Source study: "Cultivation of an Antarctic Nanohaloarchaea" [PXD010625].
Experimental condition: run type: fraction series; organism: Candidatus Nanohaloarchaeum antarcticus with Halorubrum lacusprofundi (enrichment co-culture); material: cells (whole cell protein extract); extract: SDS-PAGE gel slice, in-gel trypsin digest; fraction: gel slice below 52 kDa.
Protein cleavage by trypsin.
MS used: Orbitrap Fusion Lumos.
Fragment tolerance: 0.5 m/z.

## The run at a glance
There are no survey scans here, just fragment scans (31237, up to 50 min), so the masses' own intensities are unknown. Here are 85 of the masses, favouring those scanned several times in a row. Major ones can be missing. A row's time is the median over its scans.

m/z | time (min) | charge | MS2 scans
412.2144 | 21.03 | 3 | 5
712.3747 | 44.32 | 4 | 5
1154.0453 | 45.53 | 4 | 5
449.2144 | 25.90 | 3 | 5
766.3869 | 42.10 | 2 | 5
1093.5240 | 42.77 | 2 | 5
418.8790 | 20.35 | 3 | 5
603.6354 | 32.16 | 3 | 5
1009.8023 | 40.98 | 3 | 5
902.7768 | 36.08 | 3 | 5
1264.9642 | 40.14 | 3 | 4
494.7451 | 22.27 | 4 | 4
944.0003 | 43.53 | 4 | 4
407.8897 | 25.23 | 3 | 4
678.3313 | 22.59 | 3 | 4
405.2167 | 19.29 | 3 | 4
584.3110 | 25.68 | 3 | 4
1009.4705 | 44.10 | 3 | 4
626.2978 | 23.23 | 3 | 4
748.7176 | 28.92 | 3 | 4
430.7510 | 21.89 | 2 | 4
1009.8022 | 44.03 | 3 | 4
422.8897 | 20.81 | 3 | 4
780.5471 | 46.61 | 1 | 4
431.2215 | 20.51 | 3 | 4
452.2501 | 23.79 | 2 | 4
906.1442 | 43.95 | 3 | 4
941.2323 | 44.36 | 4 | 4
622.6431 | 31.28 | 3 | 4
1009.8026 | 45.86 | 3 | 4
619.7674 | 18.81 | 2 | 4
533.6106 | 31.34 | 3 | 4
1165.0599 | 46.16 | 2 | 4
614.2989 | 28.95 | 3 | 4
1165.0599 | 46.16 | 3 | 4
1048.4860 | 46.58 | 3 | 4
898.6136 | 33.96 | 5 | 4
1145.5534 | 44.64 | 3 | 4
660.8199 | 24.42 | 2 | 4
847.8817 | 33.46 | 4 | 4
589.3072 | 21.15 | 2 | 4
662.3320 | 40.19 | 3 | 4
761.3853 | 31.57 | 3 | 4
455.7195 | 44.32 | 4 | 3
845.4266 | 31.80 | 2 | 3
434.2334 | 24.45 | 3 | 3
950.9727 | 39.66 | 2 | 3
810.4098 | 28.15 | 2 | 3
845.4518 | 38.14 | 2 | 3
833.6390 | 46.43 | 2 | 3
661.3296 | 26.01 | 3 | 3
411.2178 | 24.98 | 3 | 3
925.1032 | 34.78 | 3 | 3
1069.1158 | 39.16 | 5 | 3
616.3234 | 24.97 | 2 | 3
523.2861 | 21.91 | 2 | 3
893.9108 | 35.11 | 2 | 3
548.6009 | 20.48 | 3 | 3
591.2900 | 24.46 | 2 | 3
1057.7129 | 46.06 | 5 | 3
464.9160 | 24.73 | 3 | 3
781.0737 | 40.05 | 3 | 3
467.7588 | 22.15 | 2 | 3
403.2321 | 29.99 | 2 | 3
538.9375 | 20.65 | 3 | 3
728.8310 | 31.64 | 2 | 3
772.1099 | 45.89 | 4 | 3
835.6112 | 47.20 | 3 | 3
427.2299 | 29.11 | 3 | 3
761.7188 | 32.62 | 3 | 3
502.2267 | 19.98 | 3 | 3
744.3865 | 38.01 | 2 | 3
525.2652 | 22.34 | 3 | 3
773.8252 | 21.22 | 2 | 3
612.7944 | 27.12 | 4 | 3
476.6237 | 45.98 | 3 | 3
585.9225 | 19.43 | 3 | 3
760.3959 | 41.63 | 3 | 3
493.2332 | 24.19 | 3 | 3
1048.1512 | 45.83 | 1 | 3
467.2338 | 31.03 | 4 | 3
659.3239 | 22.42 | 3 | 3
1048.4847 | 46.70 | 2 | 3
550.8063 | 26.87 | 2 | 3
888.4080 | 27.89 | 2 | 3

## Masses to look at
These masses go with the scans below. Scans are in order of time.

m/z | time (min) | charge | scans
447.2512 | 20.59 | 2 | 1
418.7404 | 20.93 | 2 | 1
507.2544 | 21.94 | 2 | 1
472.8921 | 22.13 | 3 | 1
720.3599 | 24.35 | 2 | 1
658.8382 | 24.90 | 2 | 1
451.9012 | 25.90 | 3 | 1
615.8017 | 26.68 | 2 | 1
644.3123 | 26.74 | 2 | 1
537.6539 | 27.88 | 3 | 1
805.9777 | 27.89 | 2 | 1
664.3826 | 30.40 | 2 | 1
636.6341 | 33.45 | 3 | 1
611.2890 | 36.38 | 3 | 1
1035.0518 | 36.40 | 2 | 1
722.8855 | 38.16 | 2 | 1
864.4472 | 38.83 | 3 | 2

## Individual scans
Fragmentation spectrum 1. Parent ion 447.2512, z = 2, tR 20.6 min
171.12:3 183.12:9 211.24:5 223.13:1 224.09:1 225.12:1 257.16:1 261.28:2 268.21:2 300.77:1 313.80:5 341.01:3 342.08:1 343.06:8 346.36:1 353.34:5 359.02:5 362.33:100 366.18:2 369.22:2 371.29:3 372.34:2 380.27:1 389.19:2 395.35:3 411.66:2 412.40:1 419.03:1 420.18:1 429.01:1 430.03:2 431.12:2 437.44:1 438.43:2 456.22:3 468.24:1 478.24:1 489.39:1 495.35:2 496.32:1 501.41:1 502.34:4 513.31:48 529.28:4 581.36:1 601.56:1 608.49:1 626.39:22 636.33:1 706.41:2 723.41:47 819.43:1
Leading candidate: AVPLGSH(+57.02)R
Confidence in the match: fair
Competing matches: none
Peak annotations:
369.22	y2
456.22	y3
513.31	y4
626.39	y5
313.80	y5²⁺
723.41	y6
362.33	y6²⁺
411.66	y7²⁺
171.12	b2
268.21	b3
706.41	y6-NH3

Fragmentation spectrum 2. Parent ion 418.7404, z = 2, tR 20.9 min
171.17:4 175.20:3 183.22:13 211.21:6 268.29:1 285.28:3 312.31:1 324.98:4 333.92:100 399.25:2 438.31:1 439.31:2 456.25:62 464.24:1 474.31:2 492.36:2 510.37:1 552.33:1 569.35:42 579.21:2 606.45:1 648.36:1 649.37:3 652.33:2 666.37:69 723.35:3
Leading candidate: AVPLGSHR
Confidence in the match: firm
Competing matches: none
Peak annotations:
175.20	y1
399.25	y3
456.25	y4
569.35	y5
285.28	y5²⁺
666.37	y6
333.92	y6²⁺
171.17	b2
648.36	y6-H2O
649.37	y6-NH3

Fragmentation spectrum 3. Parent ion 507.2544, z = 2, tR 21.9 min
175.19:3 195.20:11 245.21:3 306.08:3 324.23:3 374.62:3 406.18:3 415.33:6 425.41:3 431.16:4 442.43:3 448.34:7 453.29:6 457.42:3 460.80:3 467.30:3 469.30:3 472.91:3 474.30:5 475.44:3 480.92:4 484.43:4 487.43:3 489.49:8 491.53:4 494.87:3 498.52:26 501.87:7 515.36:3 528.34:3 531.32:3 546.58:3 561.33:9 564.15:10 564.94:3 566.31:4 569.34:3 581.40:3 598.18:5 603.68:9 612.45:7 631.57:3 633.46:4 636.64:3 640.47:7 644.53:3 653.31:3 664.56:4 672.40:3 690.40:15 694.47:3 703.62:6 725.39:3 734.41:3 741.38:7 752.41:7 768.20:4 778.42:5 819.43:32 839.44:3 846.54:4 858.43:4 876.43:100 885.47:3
Leading candidate: HGEELSVSR
Confidence in the match: firm
Competing matches: none
Peak annotations:
175.19	y1
448.34	y4
561.33	y5
690.40	y6
819.43	y7
876.43	y8
195.20	b2
324.23	b3
453.29	b4
566.31	b5
653.31	b6
752.41	b7
839.44	b8
245.21	y2-NH3
672.40	y6-H2O
858.43	y8-H2O
306.08	b3-H2O
734.41	b7-H2O
498.52	precursor-H2O²⁺

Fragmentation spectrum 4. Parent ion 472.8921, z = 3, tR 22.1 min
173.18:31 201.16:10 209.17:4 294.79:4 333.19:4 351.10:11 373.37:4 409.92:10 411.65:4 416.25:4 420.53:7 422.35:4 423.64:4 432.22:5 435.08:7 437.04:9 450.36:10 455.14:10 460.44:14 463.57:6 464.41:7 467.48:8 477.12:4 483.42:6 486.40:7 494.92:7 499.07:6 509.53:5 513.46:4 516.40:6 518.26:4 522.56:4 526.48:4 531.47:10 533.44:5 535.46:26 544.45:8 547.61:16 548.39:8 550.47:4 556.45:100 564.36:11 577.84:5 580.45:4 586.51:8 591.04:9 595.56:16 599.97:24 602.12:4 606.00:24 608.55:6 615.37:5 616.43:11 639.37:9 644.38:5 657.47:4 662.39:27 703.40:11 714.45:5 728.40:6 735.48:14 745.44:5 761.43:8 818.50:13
Leading candidate: GAESAAGATDPSPTGK
Confidence in the match: tentative
Competing matches: none
Peak annotations:
351.10	y7²⁺
437.04	y9²⁺
580.45	y13²⁺
173.18	b4²⁺
615.37	b8
556.45	b13²⁺

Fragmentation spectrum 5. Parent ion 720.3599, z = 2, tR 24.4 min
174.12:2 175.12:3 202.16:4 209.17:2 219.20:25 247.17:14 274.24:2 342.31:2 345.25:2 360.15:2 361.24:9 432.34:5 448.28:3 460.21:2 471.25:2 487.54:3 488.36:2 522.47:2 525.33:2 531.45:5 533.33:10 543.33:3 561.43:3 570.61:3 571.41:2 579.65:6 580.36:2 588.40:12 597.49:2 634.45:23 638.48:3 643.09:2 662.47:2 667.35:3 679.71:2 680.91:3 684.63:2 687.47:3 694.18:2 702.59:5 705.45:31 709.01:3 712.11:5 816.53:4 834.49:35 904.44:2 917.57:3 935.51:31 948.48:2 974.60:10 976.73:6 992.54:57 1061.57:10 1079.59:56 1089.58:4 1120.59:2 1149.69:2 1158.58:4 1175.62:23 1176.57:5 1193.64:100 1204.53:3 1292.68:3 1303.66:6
Leading candidate: FVNSGTEATTSAVR
Confidence in the match: firm
Competing matches: none
Peak annotations:
175.12	y1
274.24	y2
345.25	y3
432.34	y4
533.33	y5
634.45	y6
705.45	y7
834.49	y8
935.51	y9
992.54	y10
1079.59	y11
1193.64	y12
597.49	y12²⁺
1292.68	y13
247.17	b2
361.24	b3
448.28	b4
687.47	y7-H2O
816.53	y8-H2O
917.57	y9-H2O
974.60	y10-H2O
1061.57	y11-H2O
1175.62	y12-H2O
219.20	a2
588.40	b6-H2O or y12-H2O²⁺

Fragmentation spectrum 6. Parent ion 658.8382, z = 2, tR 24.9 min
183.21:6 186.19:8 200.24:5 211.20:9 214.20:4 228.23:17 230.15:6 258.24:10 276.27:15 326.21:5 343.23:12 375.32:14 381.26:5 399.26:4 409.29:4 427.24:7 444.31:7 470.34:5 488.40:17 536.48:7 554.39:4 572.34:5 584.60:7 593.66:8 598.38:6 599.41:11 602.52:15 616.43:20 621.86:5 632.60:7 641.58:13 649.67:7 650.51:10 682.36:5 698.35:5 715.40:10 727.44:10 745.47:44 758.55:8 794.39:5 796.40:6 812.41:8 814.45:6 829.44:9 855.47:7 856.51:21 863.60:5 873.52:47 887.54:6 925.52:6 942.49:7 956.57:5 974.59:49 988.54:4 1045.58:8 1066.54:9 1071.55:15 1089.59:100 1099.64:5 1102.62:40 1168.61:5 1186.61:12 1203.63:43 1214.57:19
Leading candidate: LNDTQEQLVEK
Confidence in the match: firm
Competing matches: none
Peak annotations:
276.27	y2
375.32	y3
488.40	y4
616.43	y5
745.47	y6
873.52	y7
974.59	y8
1089.59	y9
1203.63	y10
602.52	y10²⁺
228.23	b2
343.23	b3
444.31	b4
572.34	b5
829.44	b7
942.49	b8
258.24	y2-H2O
470.34	y4-H2O
598.38	y5-H2O
599.41	y5-NH3
727.44	y6-H2O
855.47	y7-H2O
856.51	y7-NH3
956.57	y8-H2O
1071.55	y9-H2O
1186.61	y10-NH3
211.20	b2-NH3
326.21	b3-NH3
427.24	b4-NH3
554.39	b5-H2O
812.41	b7-NH3
925.52	b8-NH3
200.24	a2

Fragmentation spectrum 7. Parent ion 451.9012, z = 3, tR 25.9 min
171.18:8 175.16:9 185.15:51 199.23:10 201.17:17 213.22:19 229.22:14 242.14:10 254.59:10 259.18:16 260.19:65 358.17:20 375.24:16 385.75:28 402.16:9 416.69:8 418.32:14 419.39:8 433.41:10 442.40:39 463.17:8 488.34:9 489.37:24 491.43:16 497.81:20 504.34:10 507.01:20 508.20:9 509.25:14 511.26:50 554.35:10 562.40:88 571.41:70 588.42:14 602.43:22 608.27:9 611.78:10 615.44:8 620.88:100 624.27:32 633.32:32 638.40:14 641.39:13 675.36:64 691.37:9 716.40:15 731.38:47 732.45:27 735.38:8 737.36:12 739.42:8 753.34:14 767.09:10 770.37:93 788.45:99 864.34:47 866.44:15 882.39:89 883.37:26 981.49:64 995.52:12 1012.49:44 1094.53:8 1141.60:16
Leading candidate: IVEEIHEEDLK
Confidence in the match: firm
Competing matches: none
Peak annotations:
260.19	y2
375.24	y3
504.34	y4
633.32	y5
770.37	y6
385.75	y6²⁺
442.40	y7²⁺
1012.49	y8
507.01	y8²⁺
1141.60	y9
571.41	y9²⁺
620.88	y10²⁺
213.22	b2
1094.53	b9
242.14	y2-H2O
358.17	y3-NH3
615.44	y5-H2O
753.34	y6-NH3
866.44	y7-NH3
433.41	y7-H2O²⁺
995.52	y8-NH3
497.81	y8-H2O²⁺
611.78	y10-H2O²⁺
416.69	b7-H2O²⁺
185.15	a2

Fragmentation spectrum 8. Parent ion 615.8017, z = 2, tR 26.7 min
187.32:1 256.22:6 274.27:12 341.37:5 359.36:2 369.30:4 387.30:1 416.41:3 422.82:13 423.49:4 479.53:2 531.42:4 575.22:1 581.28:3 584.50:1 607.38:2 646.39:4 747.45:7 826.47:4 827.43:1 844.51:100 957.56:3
Leading candidate: GDTLPTDDIQR
Confidence in the match: firm
Competing matches: none
Peak annotations:
416.41	y3
531.42	y4
646.39	y5
747.45	y6
844.51	y7
422.82	y7²⁺
957.56	y8
274.27	b3
387.30	b4
826.47	y7-H2O
256.22	b3-H2O
369.30	b4-H2O
359.36	a4

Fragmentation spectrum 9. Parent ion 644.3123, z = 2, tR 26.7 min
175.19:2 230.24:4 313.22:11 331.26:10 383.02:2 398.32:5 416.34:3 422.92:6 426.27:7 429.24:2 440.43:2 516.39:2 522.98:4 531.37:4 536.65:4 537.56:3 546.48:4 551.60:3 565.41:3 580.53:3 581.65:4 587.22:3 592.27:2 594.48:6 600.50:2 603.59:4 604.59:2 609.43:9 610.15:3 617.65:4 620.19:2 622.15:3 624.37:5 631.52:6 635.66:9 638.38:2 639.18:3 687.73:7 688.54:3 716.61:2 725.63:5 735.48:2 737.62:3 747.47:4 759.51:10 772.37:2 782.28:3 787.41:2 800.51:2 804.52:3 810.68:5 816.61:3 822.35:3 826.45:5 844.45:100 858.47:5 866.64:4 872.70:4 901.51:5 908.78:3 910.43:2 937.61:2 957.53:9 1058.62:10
Against scan 8, this peptide measures about 57.02 Da heavier. The peaks in common include that scan's y4, y6, y7 and y8. Shifted by that mass: that scan's b3 to 331.26.
Leading candidate: (+57.02)-GDTLPTDDIQR
Confidence in the match: fair
Competing matches: GD(+57.02)TLPTDDIQR [speculative]
Peak annotations (best match):
175.19	y1
531.37	y4
747.47	y6
844.45	y7
957.53	y8
1058.62	y9
230.24	b2
331.26	b3
398.32	y3-H2O
826.45	y7-H2O
313.22	b3-H2O
426.27	b4-H2O
624.37	b6-H2O
635.66	precursor-H2O²⁺

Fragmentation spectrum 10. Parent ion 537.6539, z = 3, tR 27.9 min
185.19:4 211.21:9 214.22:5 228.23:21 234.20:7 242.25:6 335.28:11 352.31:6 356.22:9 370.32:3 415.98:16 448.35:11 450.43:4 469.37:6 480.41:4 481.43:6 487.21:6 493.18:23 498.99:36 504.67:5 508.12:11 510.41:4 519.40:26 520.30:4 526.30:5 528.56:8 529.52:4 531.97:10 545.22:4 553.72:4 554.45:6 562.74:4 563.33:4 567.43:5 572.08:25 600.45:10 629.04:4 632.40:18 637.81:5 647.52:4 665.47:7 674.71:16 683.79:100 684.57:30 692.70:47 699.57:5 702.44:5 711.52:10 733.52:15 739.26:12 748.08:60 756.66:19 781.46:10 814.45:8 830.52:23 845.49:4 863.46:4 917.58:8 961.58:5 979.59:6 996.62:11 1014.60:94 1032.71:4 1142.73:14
Leading candidate: VQQIKPSPTLAITSK
Confidence in the match: firm
Competing matches: none
Peak annotations:
234.20	y2
335.28	y3
448.35	y4
519.40	y5
632.40	y6
733.52	y7
830.52	y8
415.98	y8²⁺
917.58	y9
1014.60	y10
508.12	y10²⁺
1142.73	y11
572.08	y11²⁺
692.70	y13²⁺
756.66	y14²⁺
228.23	b2
356.22	b3
469.37	b4
781.46	b7
979.59	b9
450.43	y9-H2O²⁺
996.62	y10-H2O
211.21	b2-NH3
961.58	b9-H2O
481.43	b9-H2O²⁺
498.99	y10-H2O²⁺ or y14-H2O³⁺
531.97	precursor-H2O³⁺
520.30	y5 isotope

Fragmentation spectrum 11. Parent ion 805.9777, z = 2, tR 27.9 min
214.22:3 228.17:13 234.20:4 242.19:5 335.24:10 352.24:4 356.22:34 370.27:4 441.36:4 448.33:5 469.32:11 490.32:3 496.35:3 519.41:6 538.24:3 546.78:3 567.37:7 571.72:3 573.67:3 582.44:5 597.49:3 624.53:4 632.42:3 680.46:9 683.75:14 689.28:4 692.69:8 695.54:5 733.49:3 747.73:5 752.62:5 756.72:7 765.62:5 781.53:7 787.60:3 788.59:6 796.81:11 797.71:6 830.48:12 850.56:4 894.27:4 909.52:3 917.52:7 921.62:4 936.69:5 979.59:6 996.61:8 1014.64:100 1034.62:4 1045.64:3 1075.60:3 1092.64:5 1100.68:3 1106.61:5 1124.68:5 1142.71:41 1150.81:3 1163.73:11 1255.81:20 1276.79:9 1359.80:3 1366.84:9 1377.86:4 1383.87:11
Same neutral mass as scan 10, at another charge and at about the same time. Recurring here: scan 10's y4, y5, y6, y7, y8, y9, y10 and y11.
Leading candidate: VQQIKPSPTLAITSK
Confidence in the match: firm
Competing matches: none
Peak annotations:
234.20	y2
335.24	y3
448.33	y4
519.41	y5
632.42	y6
733.49	y7
830.48	y8
917.52	y9
1014.64	y10
1142.71	y11
1255.81	y12
1383.87	y13
228.17	b2
356.22	b3
469.32	b4
597.49	b5
781.53	b7
979.59	b9
1092.64	b10
1163.73	b11
1276.79	b12
1377.86	b13
996.61	y10-H2O
1124.68	y11-H2O
1366.84	y13-NH3
683.75	y13-H2O²⁺
1075.60	b10-NH3
1359.80	b13-H2O
680.46	b13-H2O²⁺
441.36	a4
850.56	a8
796.81	precursor-H2O²⁺

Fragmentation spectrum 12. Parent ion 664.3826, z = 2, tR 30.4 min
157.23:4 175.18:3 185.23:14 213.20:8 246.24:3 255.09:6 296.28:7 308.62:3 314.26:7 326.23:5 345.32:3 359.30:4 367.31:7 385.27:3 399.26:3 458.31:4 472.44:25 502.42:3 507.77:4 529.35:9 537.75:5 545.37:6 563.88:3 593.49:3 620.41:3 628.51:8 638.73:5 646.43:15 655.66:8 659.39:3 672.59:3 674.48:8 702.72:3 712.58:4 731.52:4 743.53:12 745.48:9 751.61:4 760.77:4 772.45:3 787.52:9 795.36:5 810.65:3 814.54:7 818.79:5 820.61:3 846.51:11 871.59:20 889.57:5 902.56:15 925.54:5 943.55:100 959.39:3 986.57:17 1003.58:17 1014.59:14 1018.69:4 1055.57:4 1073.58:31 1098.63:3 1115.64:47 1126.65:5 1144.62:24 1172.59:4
Leading candidate: LVTAPTVTADAIR
Confidence in the match: firm
Competing matches: none
Peak annotations:
175.18	y1
359.30	y3
545.37	y5
646.43	y6
745.48	y7
846.51	y8
943.55	y9
472.44	y9²⁺
1014.59	y10
507.77	y10²⁺
1115.64	y11
213.20	b2
314.26	b3
385.27	b4
157.23	y1-H2O
925.54	y9-H2O
1098.63	y11-NH3
296.28	b3-H2O
367.31	b4-H2O
185.23	a2

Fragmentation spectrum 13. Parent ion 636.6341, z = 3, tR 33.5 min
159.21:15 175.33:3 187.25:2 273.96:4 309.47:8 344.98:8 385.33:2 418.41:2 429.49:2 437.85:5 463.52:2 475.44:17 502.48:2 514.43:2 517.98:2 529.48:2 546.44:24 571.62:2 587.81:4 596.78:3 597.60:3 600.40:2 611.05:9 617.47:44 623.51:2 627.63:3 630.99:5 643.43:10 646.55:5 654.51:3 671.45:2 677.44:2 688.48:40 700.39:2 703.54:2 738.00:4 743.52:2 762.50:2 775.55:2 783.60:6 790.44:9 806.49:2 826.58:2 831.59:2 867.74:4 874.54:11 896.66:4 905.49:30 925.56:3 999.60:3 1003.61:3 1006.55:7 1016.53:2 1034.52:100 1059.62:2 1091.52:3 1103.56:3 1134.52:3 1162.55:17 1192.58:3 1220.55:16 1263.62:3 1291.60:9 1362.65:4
Leading candidate: (+42.01)-SVREEFDEWAAAGKDR
Confidence in the match: firm
Competing matches: none
Peak annotations:
175.33	y1
418.41	y3
475.44	y4
546.44	y5
617.47	y6
688.48	y7
344.98	y7²⁺
874.54	y8
437.85	y8²⁺
1003.61	y9
502.48	y9²⁺
385.33	b3
514.43	b4
643.43	b5
790.44	b6
905.49	b7
1034.52	b8
517.98	b8²⁺
1220.55	b9
611.05	b9²⁺
1291.60	b10
646.55	b10²⁺
1362.65	b11
600.40	y6-NH3
831.59	y14-H2O²⁺
1016.53	b8-H2O
159.21	immonium W

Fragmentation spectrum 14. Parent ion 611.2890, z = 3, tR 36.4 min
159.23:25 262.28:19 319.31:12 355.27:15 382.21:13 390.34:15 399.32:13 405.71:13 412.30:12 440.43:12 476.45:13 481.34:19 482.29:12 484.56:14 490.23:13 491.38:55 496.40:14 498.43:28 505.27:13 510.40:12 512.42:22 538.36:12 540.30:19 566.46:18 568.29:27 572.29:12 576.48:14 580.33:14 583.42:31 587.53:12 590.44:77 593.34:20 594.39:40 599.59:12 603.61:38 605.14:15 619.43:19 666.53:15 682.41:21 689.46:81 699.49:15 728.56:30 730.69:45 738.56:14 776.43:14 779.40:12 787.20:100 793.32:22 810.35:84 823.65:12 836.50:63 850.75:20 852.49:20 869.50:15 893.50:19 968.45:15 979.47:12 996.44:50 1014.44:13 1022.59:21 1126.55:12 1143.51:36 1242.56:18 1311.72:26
Leading candidate: DHEWNQWFVVTAGSR
Confidence in the match: firm
Competing matches: none
Peak annotations:
262.28	y2
319.31	y3
390.34	y4
491.38	y5
590.44	y6
689.46	y7
836.50	y8
1022.59	y9
382.21	b3
568.29	b4
682.41	b5
810.35	b6
405.71	b6²⁺
996.44	b7
1143.51	b8
1242.56	b9
793.32	b6-NH3
979.47	b7-NH3
540.30	a4
572.29	b8²⁺ or y6-H2O
159.23	immonium W

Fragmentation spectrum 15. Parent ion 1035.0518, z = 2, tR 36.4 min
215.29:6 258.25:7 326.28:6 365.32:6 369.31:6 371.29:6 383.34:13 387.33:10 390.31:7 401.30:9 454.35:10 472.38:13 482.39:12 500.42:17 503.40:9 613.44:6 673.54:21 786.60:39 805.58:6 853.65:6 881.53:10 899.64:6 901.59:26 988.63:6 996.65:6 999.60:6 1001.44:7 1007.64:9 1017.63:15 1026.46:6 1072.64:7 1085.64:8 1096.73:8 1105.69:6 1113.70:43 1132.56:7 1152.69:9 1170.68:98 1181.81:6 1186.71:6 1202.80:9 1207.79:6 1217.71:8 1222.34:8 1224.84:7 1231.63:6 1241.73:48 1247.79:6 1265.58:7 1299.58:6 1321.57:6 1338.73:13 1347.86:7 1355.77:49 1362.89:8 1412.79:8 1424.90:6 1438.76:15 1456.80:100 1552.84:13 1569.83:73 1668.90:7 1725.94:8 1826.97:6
Leading candidate: EITGVITNAGPDDIGLLNTR
Confidence in the match: firm
Competing matches: none
Peak annotations:
390.31	y3
503.40	y4
673.54	y6
786.60	y7
901.59	y8
1113.70	y10
1170.68	y11
1241.73	y12
1355.77	y13
1456.80	y14
1569.83	y15
1668.90	y16
1725.94	y17
1826.97	y18
401.30	b4
500.42	b5
613.44	b6
899.64	b9
258.25	y2-H2O
999.60	y9-NH3
1096.73	y10-NH3
1152.69	y11-H2O
1224.84	y12-NH3
1338.73	y13-NH3
1438.76	y14-H2O
1552.84	y15-NH3
326.28	b3-H2O
383.34	b4-H2O
482.39	b5-H2O
881.53	b9-H2O
1265.58	b13-H2O
215.29	a2
472.38	a5

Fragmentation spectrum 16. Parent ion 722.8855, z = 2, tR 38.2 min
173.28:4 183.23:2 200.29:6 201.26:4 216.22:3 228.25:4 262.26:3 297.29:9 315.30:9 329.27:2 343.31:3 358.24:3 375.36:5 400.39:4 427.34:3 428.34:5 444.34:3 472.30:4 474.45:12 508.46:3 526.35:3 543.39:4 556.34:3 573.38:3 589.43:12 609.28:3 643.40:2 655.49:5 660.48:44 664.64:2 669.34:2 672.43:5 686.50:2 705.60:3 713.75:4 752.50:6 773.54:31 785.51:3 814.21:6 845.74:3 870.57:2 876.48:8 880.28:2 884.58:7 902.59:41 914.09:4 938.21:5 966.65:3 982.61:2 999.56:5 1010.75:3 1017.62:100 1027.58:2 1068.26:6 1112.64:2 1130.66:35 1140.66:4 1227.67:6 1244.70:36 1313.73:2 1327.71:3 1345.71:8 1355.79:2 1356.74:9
Leading candidate: VTNLDEIADVLSR
Confidence in the match: firm
Competing matches: none
Peak annotations:
262.26	y2
375.36	y3
474.45	y4
589.43	y5
660.48	y6
773.54	y7
902.59	y8
1017.62	y9
1130.66	y10
1244.70	y11
1345.71	y12
201.26	b2
315.30	b3
428.34	b4
543.39	b5
672.43	b6
785.51	b7
358.24	y3-NH3
643.40	y6-NH3
884.58	y8-H2O
999.56	y9-H2O
1112.64	y10-H2O
1227.67	y11-NH3
1327.71	y12-H2O
183.23	b2-H2O
297.29	b3-H2O
526.35	b5-NH3
173.28	a2
400.39	a4

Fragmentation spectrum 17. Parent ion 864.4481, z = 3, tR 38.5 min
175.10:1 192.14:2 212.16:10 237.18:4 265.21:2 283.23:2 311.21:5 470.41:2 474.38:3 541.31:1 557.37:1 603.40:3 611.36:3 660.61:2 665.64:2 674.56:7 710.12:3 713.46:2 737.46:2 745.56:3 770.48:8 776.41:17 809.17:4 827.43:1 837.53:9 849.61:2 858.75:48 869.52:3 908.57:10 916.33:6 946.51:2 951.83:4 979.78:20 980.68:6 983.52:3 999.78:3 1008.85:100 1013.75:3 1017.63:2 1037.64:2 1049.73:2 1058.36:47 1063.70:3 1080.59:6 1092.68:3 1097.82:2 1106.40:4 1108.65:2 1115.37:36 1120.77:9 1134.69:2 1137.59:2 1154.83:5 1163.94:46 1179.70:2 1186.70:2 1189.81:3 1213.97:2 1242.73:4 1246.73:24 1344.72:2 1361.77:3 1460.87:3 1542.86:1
Leading candidate: YTPNVGGADVRVDGPLAAYAESLVR at M+1
Confidence in the match: firm
Competing matches: none
Peak annotations:
474.38	y4
603.40	y5
674.56	y6
837.53	y7
908.57	y8
1092.68	y10
1189.81	y11
1246.73	y12
1361.77	y13
1460.87	y14
809.17	y15²⁺
858.75	y16²⁺
916.33	y17²⁺
951.83	y18²⁺
1008.85	y20²⁺
1058.36	y21²⁺
1115.37	y22²⁺
1163.94	y23²⁺
776.41	y23³⁺
265.21	b2
1344.72	b13
999.78	y20-H2O²⁺
1154.83	y23-H2O²⁺
237.18	a2
979.78	y9 or y19²⁺

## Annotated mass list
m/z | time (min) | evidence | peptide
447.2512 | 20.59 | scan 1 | AVPLGSH(+57.02)R (uncertain)
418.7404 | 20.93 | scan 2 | AVPLGSHR
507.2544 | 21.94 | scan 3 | HGEELSVSR
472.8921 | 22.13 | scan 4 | GAESAAGATDPSPTGK (only a guess)
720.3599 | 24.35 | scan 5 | FVNSGTEATTSAVR
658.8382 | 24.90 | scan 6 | LNDTQEQLVEK
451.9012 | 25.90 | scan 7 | IVEEIHEEDLK
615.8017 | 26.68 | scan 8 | GDTLPTDDIQR
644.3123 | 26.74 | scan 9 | (+57.02)-GDTLPTDDIQR (site uncertain)
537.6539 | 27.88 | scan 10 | VQQIKPSPTLAITSK
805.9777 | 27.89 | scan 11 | VQQIKPSPTLAITSK
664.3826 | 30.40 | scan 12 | LVTAPTVTADAIR
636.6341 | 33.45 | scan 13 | (+42.01)-SVREEFDEWAAAGKDR
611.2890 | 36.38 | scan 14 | DHEWNQWFVVTAGSR
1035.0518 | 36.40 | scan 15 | EITGVITNAGPDDIGLLNTR
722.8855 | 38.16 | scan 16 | VTNLDEIADVLSR
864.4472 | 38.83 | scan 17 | YTPNVGGADVRVDGPLAAYAESLVR at M+1